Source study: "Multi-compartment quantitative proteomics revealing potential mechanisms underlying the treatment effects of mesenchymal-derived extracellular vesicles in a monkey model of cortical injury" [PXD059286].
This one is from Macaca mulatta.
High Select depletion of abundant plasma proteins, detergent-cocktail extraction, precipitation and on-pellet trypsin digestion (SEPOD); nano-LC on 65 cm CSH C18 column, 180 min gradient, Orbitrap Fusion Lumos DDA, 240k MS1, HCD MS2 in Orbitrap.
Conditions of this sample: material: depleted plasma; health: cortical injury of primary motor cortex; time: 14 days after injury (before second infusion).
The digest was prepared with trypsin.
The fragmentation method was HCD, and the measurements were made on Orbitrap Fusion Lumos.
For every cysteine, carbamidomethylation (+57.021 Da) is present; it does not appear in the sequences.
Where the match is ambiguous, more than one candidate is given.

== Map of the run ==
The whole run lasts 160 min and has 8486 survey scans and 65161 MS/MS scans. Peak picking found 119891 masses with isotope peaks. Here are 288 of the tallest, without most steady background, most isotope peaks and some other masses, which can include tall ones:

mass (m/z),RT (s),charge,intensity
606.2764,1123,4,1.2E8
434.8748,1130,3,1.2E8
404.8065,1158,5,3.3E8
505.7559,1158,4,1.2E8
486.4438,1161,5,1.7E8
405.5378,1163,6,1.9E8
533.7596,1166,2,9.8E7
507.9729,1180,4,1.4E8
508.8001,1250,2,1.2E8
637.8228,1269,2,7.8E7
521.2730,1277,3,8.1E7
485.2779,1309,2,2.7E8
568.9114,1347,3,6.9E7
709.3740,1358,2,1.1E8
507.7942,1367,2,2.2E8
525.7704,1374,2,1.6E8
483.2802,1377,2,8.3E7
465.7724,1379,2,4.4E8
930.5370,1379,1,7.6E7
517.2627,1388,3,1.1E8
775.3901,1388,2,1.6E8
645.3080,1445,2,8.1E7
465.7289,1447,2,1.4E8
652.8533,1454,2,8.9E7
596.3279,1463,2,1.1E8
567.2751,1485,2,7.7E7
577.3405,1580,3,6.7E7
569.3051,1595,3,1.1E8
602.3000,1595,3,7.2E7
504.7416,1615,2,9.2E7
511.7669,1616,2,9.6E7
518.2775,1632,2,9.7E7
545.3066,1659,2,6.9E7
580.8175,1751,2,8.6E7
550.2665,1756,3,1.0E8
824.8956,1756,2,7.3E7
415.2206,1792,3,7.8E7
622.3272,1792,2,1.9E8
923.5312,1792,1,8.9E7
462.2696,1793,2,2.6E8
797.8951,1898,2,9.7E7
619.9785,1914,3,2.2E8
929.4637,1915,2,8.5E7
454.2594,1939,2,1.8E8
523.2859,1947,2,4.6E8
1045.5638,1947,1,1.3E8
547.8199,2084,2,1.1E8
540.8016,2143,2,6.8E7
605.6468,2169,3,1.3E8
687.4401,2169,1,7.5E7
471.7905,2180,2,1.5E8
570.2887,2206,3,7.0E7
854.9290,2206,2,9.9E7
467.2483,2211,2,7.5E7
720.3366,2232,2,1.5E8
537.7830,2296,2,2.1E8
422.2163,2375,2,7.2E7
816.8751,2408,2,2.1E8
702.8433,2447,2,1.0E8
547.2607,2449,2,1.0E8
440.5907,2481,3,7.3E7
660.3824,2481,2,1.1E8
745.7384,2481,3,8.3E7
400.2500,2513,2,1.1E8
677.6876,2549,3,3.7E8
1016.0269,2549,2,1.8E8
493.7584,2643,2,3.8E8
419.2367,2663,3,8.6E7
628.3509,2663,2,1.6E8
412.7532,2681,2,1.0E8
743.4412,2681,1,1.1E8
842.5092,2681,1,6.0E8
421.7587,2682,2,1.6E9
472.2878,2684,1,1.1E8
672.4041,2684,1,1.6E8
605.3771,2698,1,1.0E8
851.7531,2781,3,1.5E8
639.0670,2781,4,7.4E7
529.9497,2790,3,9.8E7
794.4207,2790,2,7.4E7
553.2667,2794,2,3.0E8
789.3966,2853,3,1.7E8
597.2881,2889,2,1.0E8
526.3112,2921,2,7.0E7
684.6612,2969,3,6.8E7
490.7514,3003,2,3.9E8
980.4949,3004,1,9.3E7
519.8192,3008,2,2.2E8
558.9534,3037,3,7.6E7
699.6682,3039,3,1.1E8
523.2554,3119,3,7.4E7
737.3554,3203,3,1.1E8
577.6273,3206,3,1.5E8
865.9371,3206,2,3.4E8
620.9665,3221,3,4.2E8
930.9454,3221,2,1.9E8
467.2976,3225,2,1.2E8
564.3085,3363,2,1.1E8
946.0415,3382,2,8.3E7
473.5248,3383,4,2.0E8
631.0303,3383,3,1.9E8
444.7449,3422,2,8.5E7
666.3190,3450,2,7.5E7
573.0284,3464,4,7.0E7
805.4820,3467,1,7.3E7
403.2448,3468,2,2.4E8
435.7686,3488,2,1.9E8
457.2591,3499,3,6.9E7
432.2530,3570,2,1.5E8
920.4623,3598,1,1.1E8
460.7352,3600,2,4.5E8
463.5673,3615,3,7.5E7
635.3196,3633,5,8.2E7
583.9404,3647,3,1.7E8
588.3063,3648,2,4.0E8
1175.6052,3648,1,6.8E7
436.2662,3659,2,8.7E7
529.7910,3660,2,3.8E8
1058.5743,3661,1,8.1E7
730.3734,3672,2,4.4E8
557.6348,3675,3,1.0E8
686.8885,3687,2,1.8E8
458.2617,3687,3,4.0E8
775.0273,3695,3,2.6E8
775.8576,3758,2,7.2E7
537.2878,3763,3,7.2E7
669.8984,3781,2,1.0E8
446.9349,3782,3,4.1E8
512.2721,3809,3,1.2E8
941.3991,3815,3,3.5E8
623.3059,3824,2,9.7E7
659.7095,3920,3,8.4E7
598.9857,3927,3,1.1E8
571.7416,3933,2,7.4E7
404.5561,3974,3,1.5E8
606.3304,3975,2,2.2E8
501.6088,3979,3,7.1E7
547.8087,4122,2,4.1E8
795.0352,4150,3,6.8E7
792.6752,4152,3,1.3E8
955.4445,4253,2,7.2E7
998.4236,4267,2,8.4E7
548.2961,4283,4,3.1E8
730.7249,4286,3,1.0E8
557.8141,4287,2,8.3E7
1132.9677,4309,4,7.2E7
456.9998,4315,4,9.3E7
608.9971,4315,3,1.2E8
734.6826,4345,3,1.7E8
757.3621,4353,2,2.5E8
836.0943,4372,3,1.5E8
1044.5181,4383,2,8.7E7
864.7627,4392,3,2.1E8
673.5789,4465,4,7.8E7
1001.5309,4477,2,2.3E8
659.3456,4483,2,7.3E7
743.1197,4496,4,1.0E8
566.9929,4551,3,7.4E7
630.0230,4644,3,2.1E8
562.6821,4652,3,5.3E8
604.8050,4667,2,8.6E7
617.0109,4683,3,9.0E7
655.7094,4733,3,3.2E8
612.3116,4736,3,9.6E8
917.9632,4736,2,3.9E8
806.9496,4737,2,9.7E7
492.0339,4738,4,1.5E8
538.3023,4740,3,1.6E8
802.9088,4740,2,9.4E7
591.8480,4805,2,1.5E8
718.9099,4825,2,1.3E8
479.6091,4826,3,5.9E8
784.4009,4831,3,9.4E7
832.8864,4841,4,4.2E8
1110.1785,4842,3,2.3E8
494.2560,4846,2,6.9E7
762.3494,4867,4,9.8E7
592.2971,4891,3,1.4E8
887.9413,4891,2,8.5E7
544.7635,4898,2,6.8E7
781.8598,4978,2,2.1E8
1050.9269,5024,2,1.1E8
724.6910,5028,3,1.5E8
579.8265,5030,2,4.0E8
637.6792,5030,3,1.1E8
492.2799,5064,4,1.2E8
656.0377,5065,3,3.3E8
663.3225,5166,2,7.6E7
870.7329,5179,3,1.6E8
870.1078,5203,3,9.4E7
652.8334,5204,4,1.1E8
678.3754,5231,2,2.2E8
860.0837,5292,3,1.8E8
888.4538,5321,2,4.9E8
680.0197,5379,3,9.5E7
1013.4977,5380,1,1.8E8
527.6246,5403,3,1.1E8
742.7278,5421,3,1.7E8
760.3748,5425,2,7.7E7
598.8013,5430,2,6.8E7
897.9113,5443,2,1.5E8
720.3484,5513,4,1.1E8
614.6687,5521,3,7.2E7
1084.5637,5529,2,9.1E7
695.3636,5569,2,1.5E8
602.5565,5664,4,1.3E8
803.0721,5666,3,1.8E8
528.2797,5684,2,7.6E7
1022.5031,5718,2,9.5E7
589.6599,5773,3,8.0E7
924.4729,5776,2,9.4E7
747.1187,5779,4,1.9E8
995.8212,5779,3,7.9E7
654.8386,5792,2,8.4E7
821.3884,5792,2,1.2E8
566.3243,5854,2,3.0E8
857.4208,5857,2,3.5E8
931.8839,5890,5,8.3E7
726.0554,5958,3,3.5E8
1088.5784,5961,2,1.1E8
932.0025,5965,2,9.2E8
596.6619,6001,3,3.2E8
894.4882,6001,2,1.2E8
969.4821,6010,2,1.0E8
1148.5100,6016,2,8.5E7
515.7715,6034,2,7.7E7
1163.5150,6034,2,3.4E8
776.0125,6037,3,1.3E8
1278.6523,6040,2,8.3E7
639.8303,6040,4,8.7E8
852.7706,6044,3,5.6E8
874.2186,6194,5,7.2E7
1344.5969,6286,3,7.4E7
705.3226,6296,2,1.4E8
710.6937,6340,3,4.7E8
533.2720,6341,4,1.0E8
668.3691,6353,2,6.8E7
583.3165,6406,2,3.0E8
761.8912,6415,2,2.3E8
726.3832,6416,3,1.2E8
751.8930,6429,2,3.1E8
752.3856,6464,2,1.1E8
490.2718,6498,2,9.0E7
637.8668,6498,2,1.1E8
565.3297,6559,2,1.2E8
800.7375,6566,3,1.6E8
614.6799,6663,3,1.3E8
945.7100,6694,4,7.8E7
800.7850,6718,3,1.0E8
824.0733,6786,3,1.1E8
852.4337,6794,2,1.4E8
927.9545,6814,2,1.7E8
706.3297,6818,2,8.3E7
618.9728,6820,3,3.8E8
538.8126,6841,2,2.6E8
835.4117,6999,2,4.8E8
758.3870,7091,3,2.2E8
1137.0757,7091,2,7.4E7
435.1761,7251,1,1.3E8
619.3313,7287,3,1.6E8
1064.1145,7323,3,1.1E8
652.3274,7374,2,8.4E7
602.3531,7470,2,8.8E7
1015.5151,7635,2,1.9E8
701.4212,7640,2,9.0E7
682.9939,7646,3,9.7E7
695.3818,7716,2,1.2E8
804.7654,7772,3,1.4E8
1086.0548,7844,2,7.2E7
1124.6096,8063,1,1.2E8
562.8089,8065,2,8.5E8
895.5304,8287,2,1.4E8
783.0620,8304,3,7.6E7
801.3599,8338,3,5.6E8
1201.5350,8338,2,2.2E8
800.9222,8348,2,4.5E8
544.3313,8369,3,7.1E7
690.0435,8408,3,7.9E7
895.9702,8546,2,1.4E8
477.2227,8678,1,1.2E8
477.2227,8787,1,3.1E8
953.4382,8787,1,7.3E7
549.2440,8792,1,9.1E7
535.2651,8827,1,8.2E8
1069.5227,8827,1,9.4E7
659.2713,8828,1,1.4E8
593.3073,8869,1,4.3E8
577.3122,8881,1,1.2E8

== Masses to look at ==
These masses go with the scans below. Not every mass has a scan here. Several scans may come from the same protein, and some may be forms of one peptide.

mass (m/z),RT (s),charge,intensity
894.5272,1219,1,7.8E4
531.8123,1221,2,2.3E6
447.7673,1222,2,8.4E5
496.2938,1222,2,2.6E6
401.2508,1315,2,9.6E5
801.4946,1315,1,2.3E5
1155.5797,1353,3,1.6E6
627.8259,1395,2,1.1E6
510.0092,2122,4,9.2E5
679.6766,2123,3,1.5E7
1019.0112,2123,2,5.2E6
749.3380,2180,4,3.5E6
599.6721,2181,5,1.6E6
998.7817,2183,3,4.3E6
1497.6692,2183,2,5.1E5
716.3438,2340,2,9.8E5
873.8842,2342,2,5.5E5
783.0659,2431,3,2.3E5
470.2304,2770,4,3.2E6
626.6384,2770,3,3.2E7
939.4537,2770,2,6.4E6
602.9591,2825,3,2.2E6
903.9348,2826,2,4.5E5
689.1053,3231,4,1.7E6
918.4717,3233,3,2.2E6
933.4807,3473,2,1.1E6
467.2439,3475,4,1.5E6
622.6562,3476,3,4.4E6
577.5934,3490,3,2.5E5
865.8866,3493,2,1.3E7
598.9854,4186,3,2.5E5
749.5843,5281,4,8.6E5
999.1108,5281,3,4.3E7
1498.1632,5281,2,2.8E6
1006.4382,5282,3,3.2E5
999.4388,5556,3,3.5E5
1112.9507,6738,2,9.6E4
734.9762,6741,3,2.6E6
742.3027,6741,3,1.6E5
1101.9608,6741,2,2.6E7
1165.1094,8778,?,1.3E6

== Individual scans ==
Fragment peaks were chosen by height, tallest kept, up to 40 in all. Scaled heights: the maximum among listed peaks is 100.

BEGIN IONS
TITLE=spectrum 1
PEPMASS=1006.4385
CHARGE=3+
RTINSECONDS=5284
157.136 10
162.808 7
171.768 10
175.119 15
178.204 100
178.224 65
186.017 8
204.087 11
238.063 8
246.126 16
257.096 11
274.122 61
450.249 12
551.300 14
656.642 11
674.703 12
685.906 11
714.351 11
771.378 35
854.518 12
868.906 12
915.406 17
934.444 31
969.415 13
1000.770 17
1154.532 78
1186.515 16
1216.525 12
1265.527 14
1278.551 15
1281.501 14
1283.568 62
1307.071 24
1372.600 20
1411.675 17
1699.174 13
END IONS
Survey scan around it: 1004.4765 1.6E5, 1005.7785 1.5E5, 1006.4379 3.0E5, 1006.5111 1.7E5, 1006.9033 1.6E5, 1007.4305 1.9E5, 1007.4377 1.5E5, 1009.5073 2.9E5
Assignment: LCMGPSPNLCEPNNKEGYYGYTGAFR with a sodium ion in place of a proton (+21.982 Da); the site is not settled, probability 90%
Protein: Serotransferrin (TF, A0A5K1UJL3)
Marked peaks:
175.119,y1+
246.126,a2+
274.122,b2+
450.249,y4+
551.300,y5+
714.351,y6+
771.378,y7+
868.906,y15++
915.406,y24+++
934.444,y8+
1000.770,precursor-NH3+++
1154.532,y10+
1186.515,y20++
1278.551,y22++
1281.501,b11+
1283.568,y11+
1307.071,y23++
1372.600,y24++
1411.675,y12+

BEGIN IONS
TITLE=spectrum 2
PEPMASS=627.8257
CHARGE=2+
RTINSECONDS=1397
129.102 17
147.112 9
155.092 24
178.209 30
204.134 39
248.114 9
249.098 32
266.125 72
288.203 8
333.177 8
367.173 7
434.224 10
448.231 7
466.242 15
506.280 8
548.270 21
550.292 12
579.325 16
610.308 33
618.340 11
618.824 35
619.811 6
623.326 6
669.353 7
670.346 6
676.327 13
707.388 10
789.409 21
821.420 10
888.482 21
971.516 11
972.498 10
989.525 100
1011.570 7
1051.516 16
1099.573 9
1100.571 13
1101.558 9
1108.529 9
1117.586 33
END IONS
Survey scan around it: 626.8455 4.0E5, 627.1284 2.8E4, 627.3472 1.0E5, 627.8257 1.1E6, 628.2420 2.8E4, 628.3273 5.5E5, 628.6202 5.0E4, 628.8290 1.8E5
Assignment: HQTVLQNTEGK, probability 99%
Protein: Serotransferrin (TF, A0A5K1UJL3)
Marked peaks:
129.102,y1-H2O+
147.112,y1+
204.134,y2+
248.114,b2-H2O+
249.098,b2-NH3+
266.125,b2+
333.177,y3+
367.173,b3+
434.224,y4+
448.231,b4-H2O+
466.242,b4+
548.270,y5+
550.292,y10-H2O++
579.325,b5+
618.824,precursor-H2O++
676.327,y6+
707.388,b6+
789.409,y7+
821.420,b7+
888.482,y8+
971.516,y9-H2O+
972.498,y9-NH3+
989.525,y9+
1051.516,b9+
1099.573,y10-H2O+
1108.529,b10+
1117.586,y10+

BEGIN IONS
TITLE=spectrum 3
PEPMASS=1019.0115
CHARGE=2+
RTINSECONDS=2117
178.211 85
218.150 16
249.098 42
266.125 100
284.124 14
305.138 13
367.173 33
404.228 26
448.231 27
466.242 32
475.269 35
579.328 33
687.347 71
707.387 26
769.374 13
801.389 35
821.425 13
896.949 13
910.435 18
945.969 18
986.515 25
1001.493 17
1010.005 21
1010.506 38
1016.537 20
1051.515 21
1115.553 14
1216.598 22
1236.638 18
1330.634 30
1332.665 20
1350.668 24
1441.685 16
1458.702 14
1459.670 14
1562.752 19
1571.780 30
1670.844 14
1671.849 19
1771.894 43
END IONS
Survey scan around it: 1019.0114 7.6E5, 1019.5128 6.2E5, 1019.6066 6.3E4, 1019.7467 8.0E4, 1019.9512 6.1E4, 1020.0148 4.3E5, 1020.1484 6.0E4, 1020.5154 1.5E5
Relative to scan 2, the neutral mass is about 782.37 Da heavier. Shared peaks include scan 2's b2+, b3+, b4+, b5+, b6+, b7+ and b9+. Moved by the same mass: that scan's y2+ to 986.515 (y9+ here), y3+ to 1115.553 (y10+ here), y4+ to 1216.598 (y11+ here), y5+ to 1330.634 (y12+ here), y6+ to 1458.702 (y13+ here).
Assignment: HQTVLQNTEGKNPDAWAK, probability 99%
Protein: Serotransferrin (TF, A0A5K1UJL3)
Marked peaks:
218.150,y2+
249.098,b2-NH3+
266.125,b2+
284.124,internal-PDA
367.173,b3+
404.228,y3+
448.231,b4-H2O+
466.242,b4+
475.269,y4+
579.328,b5+
687.347,y6+
707.387,b6+
801.389,y7+
821.425,b7+
910.435,b16++
945.969,b17++
986.515,y9+
1010.005,precursor-H2O++
1010.506,precursor-NH3++
1051.515,b9+
1115.553,y10+
1216.598,y11+
1236.638,b11+
1330.634,y12+
1332.665,b12-H2O+
1350.668,b12+
1441.685,y13-NH3+
1458.702,y13+
1562.752,b14+
1571.780,y14+
1670.844,y15+
1671.849,y15+ isotope
1771.894,y16+

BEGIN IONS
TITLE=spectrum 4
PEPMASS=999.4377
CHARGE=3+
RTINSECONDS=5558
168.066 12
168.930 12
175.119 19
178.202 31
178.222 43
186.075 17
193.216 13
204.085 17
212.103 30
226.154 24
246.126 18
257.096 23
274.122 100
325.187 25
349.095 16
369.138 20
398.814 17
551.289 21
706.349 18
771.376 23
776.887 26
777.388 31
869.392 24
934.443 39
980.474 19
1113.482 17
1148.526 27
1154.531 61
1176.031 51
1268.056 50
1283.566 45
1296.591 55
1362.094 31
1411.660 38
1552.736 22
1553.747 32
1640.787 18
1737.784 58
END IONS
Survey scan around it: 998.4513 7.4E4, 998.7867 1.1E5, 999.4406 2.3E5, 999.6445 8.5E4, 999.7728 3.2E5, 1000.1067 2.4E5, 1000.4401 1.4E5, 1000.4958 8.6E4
Relative to scan 1, the neutral mass is about 21.00 Da lighter. Shared peaks include that scan's b2+, y1+, y5+, y7+, y8+, y10+, y11+ and y12+. Shifted by that mass, divided by the ion's charge: that scan's y20++ to 1176.031, y22++ to 1268.056, y23++ to 1296.591, y24++ to 1362.094.
Assignment: LCMGPSPNLCEPNN(deam)KEGYYGYTGAFR, probability 55%; LCMGPSPNLCEPN(deam)NKEGYYGYTGAFR, probability 35%
The peaks do not settle the modification site.
Protein: Serotransferrin (TF, A0A5K1UJL3)
Marked peaks, assuming the first:
175.119,y1+
212.103,internal-PN
246.126,a2+
274.122,b2+
325.187,internal-PNL
551.289,y5+
706.349,y12++
771.376,y7+
869.392,y15++
934.443,y8+
1113.482,b19++
1154.531,y10+
1176.031,y20++
1268.056,y22++
1283.566,y11+
1296.591,y23++
1362.094,y24++
1411.660,y12+
1737.784,y15+

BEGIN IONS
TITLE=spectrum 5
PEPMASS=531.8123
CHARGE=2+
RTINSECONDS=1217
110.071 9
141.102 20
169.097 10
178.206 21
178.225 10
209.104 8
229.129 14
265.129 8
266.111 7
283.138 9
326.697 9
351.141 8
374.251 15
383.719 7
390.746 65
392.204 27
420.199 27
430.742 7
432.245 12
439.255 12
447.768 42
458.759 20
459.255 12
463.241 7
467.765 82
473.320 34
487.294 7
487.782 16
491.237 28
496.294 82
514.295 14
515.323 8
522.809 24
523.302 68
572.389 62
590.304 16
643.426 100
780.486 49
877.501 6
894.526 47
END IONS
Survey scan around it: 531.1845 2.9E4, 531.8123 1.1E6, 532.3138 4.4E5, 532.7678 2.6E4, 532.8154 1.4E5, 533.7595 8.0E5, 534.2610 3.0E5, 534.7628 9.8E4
Assignment: APNHAVVARK, probability 99%
Protein: Serotransferrin (TF, A0A5K1UJL3)
Marked peaks:
110.071,H immonium
141.102,a2+
169.097,b2+
209.104,internal-HA
265.129,b3-H2O+
266.111,b3-NH3+
283.138,b3+
374.251,y3+
390.746,y7++
392.204,a4+
420.199,b4+
439.255,y8-NH3++
447.768,y8++
458.759,b9++
463.241,a5+
473.320,y4+
487.782,y9-NH3++
491.237,b5+
496.294,y9++
522.809,precursor-H2O++
523.302,precursor-NH3++
572.389,y5+
590.304,b6+
643.426,y6+
780.486,y7+
877.501,y8-NH3+
894.526,y8+

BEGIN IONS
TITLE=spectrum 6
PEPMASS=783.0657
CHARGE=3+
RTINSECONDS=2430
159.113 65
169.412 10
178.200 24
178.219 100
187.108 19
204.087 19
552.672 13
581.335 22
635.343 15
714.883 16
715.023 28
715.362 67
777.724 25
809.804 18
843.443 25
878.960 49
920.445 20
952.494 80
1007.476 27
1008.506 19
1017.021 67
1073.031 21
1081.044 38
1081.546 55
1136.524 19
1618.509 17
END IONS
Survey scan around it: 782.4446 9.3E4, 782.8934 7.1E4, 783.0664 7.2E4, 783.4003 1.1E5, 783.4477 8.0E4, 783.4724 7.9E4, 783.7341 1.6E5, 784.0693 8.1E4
Assignment: SVQEFANCHLARAPNHAVVAR, probability 90%
Protein: Serotransferrin (TF, A0A5K1UJL3)
Marked peaks:
159.113,a2+
187.108,b2+
581.335,y11++
843.443,y15++
878.960,y16++
952.494,y17++
1008.506,y18-NH3++
1017.021,y18++
1081.044,y19++
1081.546,y19++ isotope

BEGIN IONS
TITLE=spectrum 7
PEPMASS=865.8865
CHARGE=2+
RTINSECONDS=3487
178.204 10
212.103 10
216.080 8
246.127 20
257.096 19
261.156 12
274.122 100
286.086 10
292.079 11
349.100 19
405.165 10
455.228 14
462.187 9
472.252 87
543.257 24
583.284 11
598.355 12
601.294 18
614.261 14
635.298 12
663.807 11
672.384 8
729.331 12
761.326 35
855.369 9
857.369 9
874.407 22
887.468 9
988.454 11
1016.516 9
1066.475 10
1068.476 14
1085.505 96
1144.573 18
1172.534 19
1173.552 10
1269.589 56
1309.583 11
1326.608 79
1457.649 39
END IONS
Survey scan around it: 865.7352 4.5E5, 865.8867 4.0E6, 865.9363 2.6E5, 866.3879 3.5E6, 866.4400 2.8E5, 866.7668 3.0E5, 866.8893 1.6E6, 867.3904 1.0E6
Relative to scan 1, the neutral mass is about 1286.54 Da lighter. Shared peaks include scan 1's b2+. Shifted by that mass, divided by the ion's charge: that scan's y20++ to 543.257 (y9++ here), y22++ to 635.298 (y11++ here), y23++ to 663.807 (y12++ here), y24++ to 729.331 (y13++ here).
Assignment: LCMGPSPNLCEPNNK, probability 99%
Protein: Serotransferrin (TF, A0A5K1UJL3)
Marked peaks:
212.103,internal-PN
246.127,a2+
261.156,y2+
274.122,b2+
292.079,internal-CM
349.100,internal-CMG
405.165,b3+
455.228,y4-NH3+
462.187,b4+
472.252,y4+
543.257,y9++
583.284,y5-H2O+
601.294,y5+
614.261,internal-PNLCE
635.298,y11++
663.807,y12++
729.331,y13++
761.326,y6+
857.369,b8+
874.407,y7+
988.454,y8+
1068.476,y9-NH3+
1085.505,y9+
1172.534,y10+
1269.589,y11+
1309.583,y12-NH3+
1326.608,y12+
1457.649,y13+
Another precursor seems to contribute: DALTSVQESQVAQQAR (2+, m/z 865.94): y6+ 672.384, y8+ 887.468, y9+ 1016.516, y10+ 1144.573

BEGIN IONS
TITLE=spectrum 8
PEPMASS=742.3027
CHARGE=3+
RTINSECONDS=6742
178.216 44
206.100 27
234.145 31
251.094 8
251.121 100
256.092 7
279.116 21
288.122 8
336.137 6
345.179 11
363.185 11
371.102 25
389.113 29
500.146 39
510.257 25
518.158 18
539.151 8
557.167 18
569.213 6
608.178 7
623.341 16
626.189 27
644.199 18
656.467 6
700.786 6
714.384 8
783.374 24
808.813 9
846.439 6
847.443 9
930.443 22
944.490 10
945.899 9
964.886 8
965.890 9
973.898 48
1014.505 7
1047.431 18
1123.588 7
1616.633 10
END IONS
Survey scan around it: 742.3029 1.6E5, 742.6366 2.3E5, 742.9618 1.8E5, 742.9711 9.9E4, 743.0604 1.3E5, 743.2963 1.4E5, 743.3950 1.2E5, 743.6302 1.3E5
Assignment: MFGSSVTDCSSNFCLFESK and a sodium ion in place of a proton (+21.982 Da), position not fixed by the fragments, probability 90%
Protein: Serotransferrin (TF, A0A5K1UJL3)
Marked peaks:
234.145,y2+
251.121,a2+
279.116,b2+
336.137,b3+
345.179,y3-H2O+
363.185,y3+
510.257,y4+
623.341,y5+
783.374,y6+
808.813,y13++
930.443,y7+
964.886,y17-H2O++
973.898,y17++
1047.431,y18++
1616.633,y13+

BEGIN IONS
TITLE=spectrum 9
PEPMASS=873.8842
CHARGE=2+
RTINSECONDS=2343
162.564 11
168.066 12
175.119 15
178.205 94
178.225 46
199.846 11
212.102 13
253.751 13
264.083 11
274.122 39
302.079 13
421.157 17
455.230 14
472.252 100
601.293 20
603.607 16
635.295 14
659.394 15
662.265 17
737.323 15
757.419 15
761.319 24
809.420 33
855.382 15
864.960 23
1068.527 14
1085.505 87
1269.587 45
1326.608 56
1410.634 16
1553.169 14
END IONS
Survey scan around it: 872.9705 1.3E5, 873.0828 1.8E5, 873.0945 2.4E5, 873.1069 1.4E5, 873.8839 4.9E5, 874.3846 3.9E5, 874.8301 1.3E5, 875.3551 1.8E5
Relative to scan 7, the neutral mass is about 16.00 Da heavier. Recurring here: scan 7's b2+, y4+, y5+, y6+, y9+, y11+, y11++ and y12+. Moved by the same mass, divided by the ion's charge: scan 7's b3+ to 421.157, y13++ to 737.323.
Assignment: LCM(ox)GPSPNLCEPNNK, probability 99%
Protein: Serotransferrin (TF, A0A5K1UJL3)
Marked peaks:
212.102,internal-PN
274.122,b2+
421.157,b3+
455.230,y4-NH3+
472.252,y4+
601.293,y5+
635.295,y11++
662.265,b6+
737.323,y13++
761.319,y6+
1085.505,y9+
1269.587,y11+
1326.608,y12+

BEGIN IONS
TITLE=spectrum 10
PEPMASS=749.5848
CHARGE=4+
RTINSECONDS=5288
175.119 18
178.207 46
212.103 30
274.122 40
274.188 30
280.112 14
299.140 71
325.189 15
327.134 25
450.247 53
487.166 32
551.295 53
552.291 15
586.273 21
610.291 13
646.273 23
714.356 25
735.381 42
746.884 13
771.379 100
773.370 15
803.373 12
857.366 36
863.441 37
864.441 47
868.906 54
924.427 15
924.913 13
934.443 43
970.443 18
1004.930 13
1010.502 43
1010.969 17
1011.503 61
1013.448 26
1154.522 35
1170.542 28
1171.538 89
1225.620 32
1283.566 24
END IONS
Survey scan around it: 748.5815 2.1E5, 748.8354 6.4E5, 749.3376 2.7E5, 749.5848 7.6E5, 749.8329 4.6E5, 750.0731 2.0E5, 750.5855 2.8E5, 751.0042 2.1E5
Relative to scan 1, this peptide measures about 21.98 Da lighter. Recurring here: scan 1's y4+, y5+, y6+, y7+, y8+, y10+, y11+ and y15++.
Assignment: LCMGPSPNLCEPNNKEGYYGYTGAFR, probability 99%
Protein: Serotransferrin (TF, A0A5K1UJL3)
Marked peaks:
175.119,y1+
212.103,internal-PN
274.122,b2+
299.140,internal-YY-CO
325.189,internal-PNL
327.134,internal-YY
450.247,y4+
551.295,y5+
646.273,b6+
714.356,y6+
771.379,y7+
857.366,b8+
868.906,y15++
924.427,y16-H2O++
924.913,y16-NH3++
934.443,y8+
970.443,b9+
1004.930,y17-NH3++
1013.448,y17++
1154.522,y10+
1283.566,y11+

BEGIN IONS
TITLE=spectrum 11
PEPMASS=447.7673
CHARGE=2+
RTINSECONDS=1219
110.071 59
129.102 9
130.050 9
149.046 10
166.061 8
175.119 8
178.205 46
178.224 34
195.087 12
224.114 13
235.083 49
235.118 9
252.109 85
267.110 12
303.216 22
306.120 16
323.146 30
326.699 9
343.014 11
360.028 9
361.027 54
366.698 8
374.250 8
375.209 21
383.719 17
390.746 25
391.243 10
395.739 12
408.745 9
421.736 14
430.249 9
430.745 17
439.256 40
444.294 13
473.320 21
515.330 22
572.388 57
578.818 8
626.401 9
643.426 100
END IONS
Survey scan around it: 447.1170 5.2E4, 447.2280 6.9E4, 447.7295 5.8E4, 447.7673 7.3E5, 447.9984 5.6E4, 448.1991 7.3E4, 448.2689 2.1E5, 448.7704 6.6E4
Compared with scan 5, this peptide measures about 168.09 Da lighter. The two peak together, so the shorter may have broken off the longer in the ion source. Recurring here: that scan's y3+, y4+, y5+, y6+ and y7++. Moved by the same mass: that scan's b4+ to 252.109 (b2+ here), b5+ to 323.146 (b3+ here).
Assignment: NHAVVARK, probability 99%
Protein: Serotransferrin (TF, A0A5K1UJL3)
Marked peaks:
110.071,H immonium
129.102,y1-H2O+
224.114,a2+
235.083,b2-NH3+
252.109,b2+
303.216,y2+
306.120,b3-NH3+
323.146,b3+
374.250,y3+
390.746,y7++
439.256,precursor-NH3++
473.320,y4+
572.388,y5+
626.401,y6-NH3+
643.426,y6+

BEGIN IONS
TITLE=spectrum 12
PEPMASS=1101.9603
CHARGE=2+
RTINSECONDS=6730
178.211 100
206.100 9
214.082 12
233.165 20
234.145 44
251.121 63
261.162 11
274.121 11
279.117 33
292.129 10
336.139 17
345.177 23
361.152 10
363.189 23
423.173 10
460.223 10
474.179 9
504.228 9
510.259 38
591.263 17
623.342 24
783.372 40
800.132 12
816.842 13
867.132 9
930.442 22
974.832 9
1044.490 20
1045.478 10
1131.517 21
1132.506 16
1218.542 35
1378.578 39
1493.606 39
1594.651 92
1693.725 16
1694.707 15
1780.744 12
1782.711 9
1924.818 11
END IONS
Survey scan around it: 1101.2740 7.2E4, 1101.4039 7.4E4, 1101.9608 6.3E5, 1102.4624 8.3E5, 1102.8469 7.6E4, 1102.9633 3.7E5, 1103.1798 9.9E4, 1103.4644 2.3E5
Compared with scan 8, this peptide measures about 21.98 Da lighter. Shared peaks include scan 8's b2+, b3+, y2+, y3+, y4+, y5+, y6+ and y7+. Shifted by that mass: that scan's y13+ to 1594.651.
Assignment: MFGSSVTDCSSNFCLFESK, probability 99%
Protein: Serotransferrin (TF, A0A5K1UJL3)
Marked peaks:
233.165,internal-LF-CO
234.145,y2+
251.121,a2+
261.162,internal-LF
274.121,internal-CL
279.117,b2+
292.129,internal-FGS
336.139,b3+
345.177,y3-H2O+
363.189,y3+
423.173,b4+
510.259,y4+
591.263,b6-H2O+
623.342,y5+
783.372,y6+
930.442,y7+
1044.490,y8+
1131.517,y9+
1218.542,y10+
1378.578,y11+
1493.606,y12+
1594.651,y13+
1693.725,y14+
1780.744,y15+
1924.818,y17+

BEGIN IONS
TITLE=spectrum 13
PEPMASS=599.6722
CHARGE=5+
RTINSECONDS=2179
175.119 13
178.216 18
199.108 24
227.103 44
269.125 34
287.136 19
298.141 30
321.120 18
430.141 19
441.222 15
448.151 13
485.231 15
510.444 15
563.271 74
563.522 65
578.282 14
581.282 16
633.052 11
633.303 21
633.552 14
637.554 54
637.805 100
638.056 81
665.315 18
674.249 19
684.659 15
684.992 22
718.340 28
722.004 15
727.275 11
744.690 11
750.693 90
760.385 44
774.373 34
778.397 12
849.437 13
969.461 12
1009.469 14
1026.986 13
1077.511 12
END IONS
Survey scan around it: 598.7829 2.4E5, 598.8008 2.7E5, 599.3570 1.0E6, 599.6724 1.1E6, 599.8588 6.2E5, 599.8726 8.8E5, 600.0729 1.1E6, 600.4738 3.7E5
Assignment: EGTCPEAPTDECKPVKWCALSHHER, probability 99%
Protein: Serotransferrin (TF, A0A5K1UJL3)
Marked peaks:
175.119,y1+
287.136,y2-NH3+
298.141,internal-PEA
430.141,b4-H2O+
441.222,y3+
448.151,b4+
578.282,y4+
665.315,y5+
674.249,b6+
684.659,y16+++
684.992,y16+++ isotope
718.340,y17+++
727.275,b7-H2O+
750.693,y18+++
760.385,y12++
774.373,y19+++
778.397,y6+
849.437,y7+
1009.469,y8+

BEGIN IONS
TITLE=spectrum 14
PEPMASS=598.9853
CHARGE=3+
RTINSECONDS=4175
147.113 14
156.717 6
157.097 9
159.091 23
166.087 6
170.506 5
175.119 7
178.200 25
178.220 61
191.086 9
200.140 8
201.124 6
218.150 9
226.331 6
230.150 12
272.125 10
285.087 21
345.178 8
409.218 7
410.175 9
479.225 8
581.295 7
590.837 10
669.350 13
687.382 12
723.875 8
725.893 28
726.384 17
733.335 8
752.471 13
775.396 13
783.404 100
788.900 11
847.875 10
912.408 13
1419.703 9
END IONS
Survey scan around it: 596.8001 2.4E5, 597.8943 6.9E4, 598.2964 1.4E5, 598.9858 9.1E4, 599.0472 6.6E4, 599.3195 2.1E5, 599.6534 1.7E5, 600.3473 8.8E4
Assignment: TKDLLFRDDTVCLAK, probability 90%
Protein: Serotransferrin (TF, A0A5K1UJL3)
Marked peaks:
147.113,y1+
200.140,y2-H2O+
201.124,y2-NH3+
218.150,y2+
230.150,b2+
345.178,b3+
669.350,y11++
725.893,y12++
783.404,y13++

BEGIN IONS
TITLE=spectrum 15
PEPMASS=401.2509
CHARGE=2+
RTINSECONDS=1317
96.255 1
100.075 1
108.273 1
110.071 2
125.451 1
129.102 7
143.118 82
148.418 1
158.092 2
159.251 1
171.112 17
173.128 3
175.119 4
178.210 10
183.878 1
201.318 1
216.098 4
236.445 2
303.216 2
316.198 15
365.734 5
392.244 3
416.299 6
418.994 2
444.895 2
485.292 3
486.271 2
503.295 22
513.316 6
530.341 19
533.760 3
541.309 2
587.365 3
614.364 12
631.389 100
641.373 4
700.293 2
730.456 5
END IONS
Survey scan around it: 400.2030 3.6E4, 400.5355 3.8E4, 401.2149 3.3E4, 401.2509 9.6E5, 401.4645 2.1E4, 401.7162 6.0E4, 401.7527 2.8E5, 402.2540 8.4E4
Assignment: AVTNLRK, probability 95%
Protein: Serotransferrin (TF, A0A5K1UJL3)
Marked peaks:
129.102,y1-H2O+
143.118,a2+
171.112,b2+
216.098,internal-TN
303.216,y2+
316.198,y5++
365.734,y6++
392.244,precursor-H2O++
416.299,y3+
513.316,y4-NH3+
530.341,y4+
614.364,y5-NH3+
631.389,y5+
730.456,y6+

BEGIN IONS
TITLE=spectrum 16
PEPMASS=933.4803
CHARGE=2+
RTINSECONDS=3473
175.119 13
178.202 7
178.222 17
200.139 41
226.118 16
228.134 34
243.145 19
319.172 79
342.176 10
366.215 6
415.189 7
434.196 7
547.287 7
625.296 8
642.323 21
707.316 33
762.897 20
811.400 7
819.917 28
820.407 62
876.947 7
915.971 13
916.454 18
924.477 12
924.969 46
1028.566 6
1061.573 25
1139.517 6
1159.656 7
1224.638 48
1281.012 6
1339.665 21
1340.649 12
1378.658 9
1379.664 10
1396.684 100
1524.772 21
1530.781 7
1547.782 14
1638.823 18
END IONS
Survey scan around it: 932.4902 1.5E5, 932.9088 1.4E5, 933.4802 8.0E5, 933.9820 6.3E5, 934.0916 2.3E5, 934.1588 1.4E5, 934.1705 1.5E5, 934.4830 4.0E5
Assignment: NLNKGDYKLLCLDGSR, probability 99%
Protein: Serotransferrin (TF, A0A5K1UJL3)
Marked peaks:
175.119,y1+
200.139,a2+
228.134,b2+
243.145,internal-NK
319.172,y3+
342.176,b3+
434.196,y4+
547.287,y5+
625.296,b6-NH3+
642.323,b6+
707.316,y6+
762.897,y13++
811.400,y14-NH3++
819.917,y14++
820.407,y7+
916.454,b8-NH3+
924.477,precursor-H2O++
924.969,precursor-NH3++
1061.573,y9+
1159.656,b10+
1224.638,y10+
1339.665,y11+
1378.658,y12-H2O+
1379.664,y12-NH3+
1396.684,y12+
1524.772,y13+
1530.781,b13-NH3+
1547.782,b13+
1638.823,y14+

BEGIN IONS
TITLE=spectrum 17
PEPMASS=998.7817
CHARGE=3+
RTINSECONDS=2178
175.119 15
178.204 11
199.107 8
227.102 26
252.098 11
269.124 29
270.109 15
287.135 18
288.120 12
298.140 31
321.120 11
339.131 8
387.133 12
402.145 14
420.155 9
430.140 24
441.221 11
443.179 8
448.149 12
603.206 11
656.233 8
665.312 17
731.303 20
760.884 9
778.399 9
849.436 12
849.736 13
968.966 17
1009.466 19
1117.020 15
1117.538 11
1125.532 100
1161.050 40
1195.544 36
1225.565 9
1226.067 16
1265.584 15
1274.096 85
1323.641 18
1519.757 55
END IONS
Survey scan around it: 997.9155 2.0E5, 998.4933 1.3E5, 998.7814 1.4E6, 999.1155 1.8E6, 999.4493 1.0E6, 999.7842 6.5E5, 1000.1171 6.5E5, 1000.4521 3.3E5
Same neutral mass as scan 13, in a different charge state and at about the same time. The peaks in common include scan 13's b4+, y1+, y3+, y5+, y6+, y7+ and y8+.
Assignment: EGTCPEAPTDECKPVKWCALSHHER, probability 99%
Protein: Serotransferrin (TF, A0A5K1UJL3)
Marked peaks:
175.119,y1+
199.107,internal-PT
227.102,internal-PE
270.109,b3-H2O+
287.135,y2-NH3+
288.120,b3+
298.140,internal-PEA
387.133,internal-CPE
420.155,a4+
430.140,b4-H2O+
441.221,y3+
443.179,internal-PTDE
448.149,b4+
603.206,internal-PTDEC
656.233,b6-H2O+
665.312,y5+
731.303,internal-PTDECK
778.399,y6+
849.436,y7+
968.966,y15++
1009.466,y8+
1117.020,y18-NH3++
1125.532,y18++
1161.050,y19++
1195.544,y9+
1225.565,y20++
1226.067,y20++ isotope
1265.584,y21-NH3++
1274.096,y21++
1323.641,y10+
1519.757,y12+

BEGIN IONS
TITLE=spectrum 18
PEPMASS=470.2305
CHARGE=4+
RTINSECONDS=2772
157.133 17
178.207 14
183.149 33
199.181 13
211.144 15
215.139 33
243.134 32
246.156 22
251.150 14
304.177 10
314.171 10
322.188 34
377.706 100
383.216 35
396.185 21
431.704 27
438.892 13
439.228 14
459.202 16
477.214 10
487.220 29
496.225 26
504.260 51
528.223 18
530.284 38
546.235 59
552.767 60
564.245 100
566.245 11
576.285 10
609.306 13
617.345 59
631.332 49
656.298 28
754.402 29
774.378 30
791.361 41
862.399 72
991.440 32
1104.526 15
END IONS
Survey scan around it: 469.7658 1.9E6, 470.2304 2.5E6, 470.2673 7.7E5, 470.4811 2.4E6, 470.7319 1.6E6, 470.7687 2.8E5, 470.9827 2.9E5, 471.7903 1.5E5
Assignment: KCSTSPLLEACTFHRA, probability 99%
Protein: Serotransferrin (TF, A0A5K1UJL3)
Marked peaks:
183.149,internal-PL-CO
211.144,internal-PL
215.139,internal-LE-CO
243.134,internal-LE
246.156,y2+
314.171,internal-LEA
383.216,y3+
396.185,y6++
431.704,y7++
438.892,y11+++
439.228,y11+++ isotope
459.202,b4-H2O+
477.214,b4+
487.220,y8-H2O++
496.225,y8++
530.284,y4+
546.235,b5-H2O+
552.767,y9++
564.245,b5+
609.306,y10++
631.332,y5+
774.378,b7+
791.361,y6+
862.399,y7+
991.440,y8+
1104.526,y9+
Another precursor seems to contribute: AIHLTMPR (2+, m/z 469.77): b3+ 322.188, y4+ 504.260, y5+ 617.345, y6+ 754.402

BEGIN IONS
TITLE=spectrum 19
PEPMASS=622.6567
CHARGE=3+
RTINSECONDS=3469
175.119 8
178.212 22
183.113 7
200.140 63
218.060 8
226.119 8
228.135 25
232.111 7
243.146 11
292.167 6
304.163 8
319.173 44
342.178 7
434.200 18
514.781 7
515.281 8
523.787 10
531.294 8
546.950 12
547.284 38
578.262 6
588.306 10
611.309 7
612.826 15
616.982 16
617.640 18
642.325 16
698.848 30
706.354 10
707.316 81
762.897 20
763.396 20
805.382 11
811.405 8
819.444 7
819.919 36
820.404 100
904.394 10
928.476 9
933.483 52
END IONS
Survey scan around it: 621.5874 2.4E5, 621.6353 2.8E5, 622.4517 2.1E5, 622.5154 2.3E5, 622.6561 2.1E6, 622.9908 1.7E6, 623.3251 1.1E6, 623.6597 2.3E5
The same neutral mass as scan 16, in a different charge state and at about the same time. The peaks in common include that scan's y1+, y3+, y4+, y5+, y6+, y7+, y13++ and y14++.
Assignment: NLNKGDYKLLCLDGSR, probability 99%
Protein: Serotransferrin (TF, A0A5K1UJL3)
Marked peaks:
175.119,y1+
200.140,a2+
228.135,b2+
243.146,internal-NK
292.167,internal-YK
319.173,y3+
342.178,b3+
434.200,y4+
514.781,b9-H2O++
515.281,b9-H2O++ isotope
523.787,b9++
531.294,y9++
546.950,y14+++
547.284,y5+
612.826,y10++
616.982,precursor-NH3+++
642.325,b6+
698.848,y12++
707.316,y6+
762.897,y13++
763.396,y13++ isotope
805.382,b7+
811.405,y14-NH3++
819.919,y14++
820.404,y7+
933.483,b8+

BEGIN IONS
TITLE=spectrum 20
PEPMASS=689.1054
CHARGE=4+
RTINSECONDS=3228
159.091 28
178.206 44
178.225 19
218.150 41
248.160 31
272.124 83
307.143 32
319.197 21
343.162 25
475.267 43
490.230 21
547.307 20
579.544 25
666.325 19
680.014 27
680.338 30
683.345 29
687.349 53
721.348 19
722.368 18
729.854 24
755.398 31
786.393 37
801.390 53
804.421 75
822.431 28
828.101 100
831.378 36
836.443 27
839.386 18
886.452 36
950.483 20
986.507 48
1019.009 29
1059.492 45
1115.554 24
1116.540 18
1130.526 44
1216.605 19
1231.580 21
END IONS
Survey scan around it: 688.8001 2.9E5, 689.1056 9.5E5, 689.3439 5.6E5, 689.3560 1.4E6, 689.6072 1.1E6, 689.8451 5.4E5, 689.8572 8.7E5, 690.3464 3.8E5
Compared with scan 3, the neutral mass is about 716.38 Da heavier. The peaks in common include scan 3's y2+, y4+, y6+, y7+, y9+, y10+ and y11+.
Assignment: GDVAFVKHQTVLQNTEGKNPDAWAK, probability 99%
Protein: Serotransferrin (TF, A0A5K1UJL3)
Marked peaks:
159.091,W immonium
218.150,y2+
272.124,b3+
343.162,b4+
475.267,y4+
490.230,b5+
687.349,y6+
729.854,y13++
755.398,y20+++
786.393,y14++
801.390,y7+
804.421,y21+++
828.101,y22+++
836.443,b8-H2O+
886.452,y16++
950.483,y17++
986.507,y9+
1019.009,y18++
1115.554,y10+
1216.605,y11+

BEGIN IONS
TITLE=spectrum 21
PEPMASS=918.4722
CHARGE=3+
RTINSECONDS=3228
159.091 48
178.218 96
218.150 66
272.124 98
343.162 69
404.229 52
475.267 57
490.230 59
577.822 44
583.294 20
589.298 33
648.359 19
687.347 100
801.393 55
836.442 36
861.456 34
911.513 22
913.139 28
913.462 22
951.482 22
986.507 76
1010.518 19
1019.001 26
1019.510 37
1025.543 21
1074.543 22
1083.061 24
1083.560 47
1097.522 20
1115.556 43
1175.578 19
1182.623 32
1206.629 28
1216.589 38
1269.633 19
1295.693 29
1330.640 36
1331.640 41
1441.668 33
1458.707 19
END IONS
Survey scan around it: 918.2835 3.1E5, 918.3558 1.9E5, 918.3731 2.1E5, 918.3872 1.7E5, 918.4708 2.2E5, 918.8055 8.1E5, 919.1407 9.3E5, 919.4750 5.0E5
The same neutral mass as scan 20, at another charge and at about the same time. Shared peaks include scan 20's y2+, y4+, y6+, y7+, y9+, y10+, y11+ and y18++.
Assignment: GDVAFVKHQTVLQNTEGKNPDAWAK, probability 99%
Protein: Serotransferrin (TF, A0A5K1UJL3)
Marked peaks:
159.091,W immonium
218.150,y2+
272.124,b3+
343.162,b4+
404.229,y3+
475.267,y4+
490.230,b5+
589.298,b6+
648.359,b12++
687.347,y6+
801.393,y7+
836.442,b8-H2O+
986.507,y9+
1019.001,y18++
1019.510,y18++ isotope
1074.543,y19-NH3++
1083.061,y19++
1083.560,b10+
1115.556,y10+
1182.623,b11+
1216.589,y11+
1330.640,y12+
1331.640,y12+ isotope
1441.668,y13-NH3+
1458.707,y13+

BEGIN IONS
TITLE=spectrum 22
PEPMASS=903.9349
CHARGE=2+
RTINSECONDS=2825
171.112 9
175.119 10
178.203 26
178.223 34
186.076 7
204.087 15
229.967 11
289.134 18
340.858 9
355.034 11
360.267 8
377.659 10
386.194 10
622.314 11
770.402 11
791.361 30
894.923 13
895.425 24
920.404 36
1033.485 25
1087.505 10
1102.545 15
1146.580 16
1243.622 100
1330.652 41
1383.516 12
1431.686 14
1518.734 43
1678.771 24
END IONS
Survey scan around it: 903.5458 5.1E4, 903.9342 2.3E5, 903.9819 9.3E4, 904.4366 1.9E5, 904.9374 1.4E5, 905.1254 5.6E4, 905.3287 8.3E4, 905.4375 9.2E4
Relative to scan 18, this peptide measures about 71.04 Da lighter. Moved by the same mass: that scan's y2+ to 175.119 (y1+ here), y7+ to 791.361 (y6+ here), y8+ to 920.404 (y7+ here), y9+ to 1033.485 (y8+ here).
Assignment: KCSTSPLLEACTFHR, probability 99%
Protein: Serotransferrin (TF, A0A5K1UJL3)
Marked peaks:
175.119,y1+
289.134,b2+
622.314,y10++
791.361,y6+
894.923,precursor-H2O++
895.425,precursor-NH3++
920.404,y7+
1033.485,y8+
1146.580,y9+
1243.622,y10+
1330.652,y11+
1518.734,y13+
1678.771,y14+

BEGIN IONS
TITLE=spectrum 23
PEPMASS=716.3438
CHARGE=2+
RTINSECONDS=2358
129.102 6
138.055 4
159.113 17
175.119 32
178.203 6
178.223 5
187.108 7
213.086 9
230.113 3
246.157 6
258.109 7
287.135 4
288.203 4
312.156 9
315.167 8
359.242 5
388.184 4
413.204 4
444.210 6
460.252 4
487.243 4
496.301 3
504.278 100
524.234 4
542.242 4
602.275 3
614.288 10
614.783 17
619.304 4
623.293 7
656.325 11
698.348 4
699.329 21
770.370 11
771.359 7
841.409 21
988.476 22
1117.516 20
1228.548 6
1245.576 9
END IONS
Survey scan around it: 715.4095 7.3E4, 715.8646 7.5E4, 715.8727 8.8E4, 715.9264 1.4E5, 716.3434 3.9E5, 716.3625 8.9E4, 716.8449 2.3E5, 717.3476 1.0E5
Assignment: SVQEFANCHLAR, probability 99%
Protein: Serotransferrin (TF, A0A5K1UJL3)
Marked peaks:
159.113,a2+
175.119,y1+
187.108,b2+
230.113,internal-QE-CO
246.157,y2+
258.109,internal-QE
315.167,b3+
359.242,y3+
444.210,b4+
496.301,y4+
614.288,y10-H2O++
614.783,y10-NH3++
623.293,y10++
656.325,y5+
770.370,y6+
841.409,y7+
988.476,y8+
1117.516,y9+
1228.548,y10-NH3+
1245.576,y10+

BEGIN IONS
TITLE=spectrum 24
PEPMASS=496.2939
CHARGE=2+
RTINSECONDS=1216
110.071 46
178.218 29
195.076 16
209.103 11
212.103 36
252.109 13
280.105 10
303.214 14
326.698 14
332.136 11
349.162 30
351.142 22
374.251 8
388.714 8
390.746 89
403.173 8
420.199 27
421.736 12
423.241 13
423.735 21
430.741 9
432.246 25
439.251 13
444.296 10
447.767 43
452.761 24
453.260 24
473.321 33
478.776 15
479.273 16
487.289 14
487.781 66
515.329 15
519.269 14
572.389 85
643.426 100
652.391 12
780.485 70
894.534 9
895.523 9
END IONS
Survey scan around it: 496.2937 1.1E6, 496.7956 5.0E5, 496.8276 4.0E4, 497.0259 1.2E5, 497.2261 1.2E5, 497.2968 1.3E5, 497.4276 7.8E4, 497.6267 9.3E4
Relative to scan 5, the neutral mass is about 71.04 Da lighter. The two peak together, so the shorter may have broken off the longer in the ion source. The peaks in common include scan 5's y3+, y4+, y5+, y6+, y7+, y7++, y8+ and y8++. Moved by the same mass, divided by the ion's charge: scan 5's b3+ to 212.103 (b2+ here), b4+ to 349.162 (b3+ here), b5+ to 420.199 (b4+ here), b6+ to 519.269 (b5+ here), b9++ to 423.241 (b8++ here).
Assignment: PNHAVVARK, probability 99%
Protein: Serotransferrin (TF, A0A5K1UJL3)
Marked peaks:
110.071,H immonium
195.076,b2-NH3+
209.103,internal-HA
212.103,b2+
252.109,internal-NH
303.214,y2+
332.136,b3-NH3+
349.162,b3+
374.251,y3+
390.746,y7++
403.173,b4-NH3+
420.199,b4+
423.241,b8++
439.251,y8-NH3++
447.767,y8++
473.321,y4+
487.289,precursor-H2O++
487.781,precursor-NH3++
519.269,b5+
572.389,y5+
643.426,y6+
780.485,y7+
894.534,y8+

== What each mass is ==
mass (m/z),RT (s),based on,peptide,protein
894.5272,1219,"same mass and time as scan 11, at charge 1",NHAVVARK,Serotransferrin (A0A5K1UJL3)
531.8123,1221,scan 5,APNHAVVARK,Serotransferrin (A0A5K1UJL3)
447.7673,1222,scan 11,NHAVVARK,Serotransferrin (A0A5K1UJL3)
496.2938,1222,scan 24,PNHAVVARK,Serotransferrin (A0A5K1UJL3)
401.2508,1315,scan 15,AVTNLRK,Serotransferrin (A0A5K1UJL3)
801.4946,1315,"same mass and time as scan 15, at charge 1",AVTNLRK,Serotransferrin (A0A5K1UJL3)
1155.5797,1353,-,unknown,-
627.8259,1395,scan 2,HQTVLQNTEGK,Serotransferrin (A0A5K1UJL3)
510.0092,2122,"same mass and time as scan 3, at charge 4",HQTVLQNTEGKNPDAWAK,Serotransferrin (A0A5K1UJL3)
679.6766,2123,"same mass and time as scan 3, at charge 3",HQTVLQNTEGKNPDAWAK,Serotransferrin (A0A5K1UJL3)
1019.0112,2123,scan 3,HQTVLQNTEGKNPDAWAK,Serotransferrin (A0A5K1UJL3)
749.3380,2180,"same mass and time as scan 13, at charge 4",EGTCPEAPTDECKPVKWCALSHHER,Serotransferrin (A0A5K1UJL3)
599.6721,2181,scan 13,EGTCPEAPTDECKPVKWCALSHHER,Serotransferrin (A0A5K1UJL3)
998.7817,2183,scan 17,EGTCPEAPTDECKPVKWCALSHHER,Serotransferrin (A0A5K1UJL3)
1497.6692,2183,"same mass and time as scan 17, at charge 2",EGTCPEAPTDECKPVKWCALSHHER,Serotransferrin (A0A5K1UJL3)
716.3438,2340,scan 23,SVQEFANCHLAR,Serotransferrin (A0A5K1UJL3)
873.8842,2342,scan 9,LCM(ox)GPSPNLCEPNNK,Serotransferrin (A0A5K1UJL3)
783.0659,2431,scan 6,SVQEFANCHLARAPNHAVVAR,Serotransferrin (A0A5K1UJL3)
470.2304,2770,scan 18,KCSTSPLLEACTFHRA,Serotransferrin (A0A5K1UJL3)
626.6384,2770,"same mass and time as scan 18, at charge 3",KCSTSPLLEACTFHRA,Serotransferrin (A0A5K1UJL3)
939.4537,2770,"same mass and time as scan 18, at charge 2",KCSTSPLLEACTFHRA,Serotransferrin (A0A5K1UJL3)
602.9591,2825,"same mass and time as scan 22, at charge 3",KCSTSPLLEACTFHR,Serotransferrin (A0A5K1UJL3)
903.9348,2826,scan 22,KCSTSPLLEACTFHR,Serotransferrin (A0A5K1UJL3)
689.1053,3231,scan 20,GDVAFVKHQTVLQNTEGKNPDAWAK,Serotransferrin (A0A5K1UJL3)
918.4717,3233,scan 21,GDVAFVKHQTVLQNTEGKNPDAWAK,Serotransferrin (A0A5K1UJL3)
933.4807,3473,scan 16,NLNKGDYKLLCLDGSR,Serotransferrin (A0A5K1UJL3)
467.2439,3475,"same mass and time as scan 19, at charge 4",NLNKGDYKLLCLDGSR,Serotransferrin (A0A5K1UJL3)
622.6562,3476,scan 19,NLNKGDYKLLCLDGSR,Serotransferrin (A0A5K1UJL3)
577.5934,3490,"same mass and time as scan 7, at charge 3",LCMGPSPNLCEPNNK,Serotransferrin (A0A5K1UJL3)
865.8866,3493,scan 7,LCMGPSPNLCEPNNK,Serotransferrin (A0A5K1UJL3)
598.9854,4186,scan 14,TKDLLFRDDTVCLAK,Serotransferrin (A0A5K1UJL3)
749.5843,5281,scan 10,LCMGPSPNLCEPNNKEGYYGYTGAFR,Serotransferrin (A0A5K1UJL3)
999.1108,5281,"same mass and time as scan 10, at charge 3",LCMGPSPNLCEPNNKEGYYGYTGAFR,Serotransferrin (A0A5K1UJL3)
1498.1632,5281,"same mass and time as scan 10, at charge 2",LCMGPSPNLCEPNNKEGYYGYTGAFR,Serotransferrin (A0A5K1UJL3)
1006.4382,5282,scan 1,"LCMGPSPNLCEPNNKEGYYGYTGAFR, carrying a sodium ion in place of a proton (+21.982 Da) at an undetermined site",Serotransferrin (A0A5K1UJL3)
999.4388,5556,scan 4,LCMGPSPNLCEPNN(deam)KEGYYGYTGAFR (site uncertain),Serotransferrin (A0A5K1UJL3)
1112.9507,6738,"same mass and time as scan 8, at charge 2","MFGSSVTDCSSNFCLFESK plus a sodium ion in place of a proton (+21.982 Da), site not determined",Serotransferrin (A0A5K1UJL3)
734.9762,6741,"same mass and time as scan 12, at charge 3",MFGSSVTDCSSNFCLFESK,Serotransferrin (A0A5K1UJL3)
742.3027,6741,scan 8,"MFGSSVTDCSSNFCLFESK and a sodium ion in place of a proton (+21.982 Da), position not fixed by the fragments",Serotransferrin (A0A5K1UJL3)
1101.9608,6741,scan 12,MFGSSVTDCSSNFCLFESK,Serotransferrin (A0A5K1UJL3)
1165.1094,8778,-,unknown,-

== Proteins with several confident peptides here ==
- Scans 1, 2, 3, 4, 5, 6, 7, 8, 9, 10, 11, 12, 13, 14, 15, 16, 17, 18, 19, 20, 21, 22, 23 and 24: 17 peptides of Serotransferrin (TF, A0A5K1UJL3). These scans cover residues 347-371, 516-541, 547-587, 589-610, 626-659 and 677-698 of its 698 residues.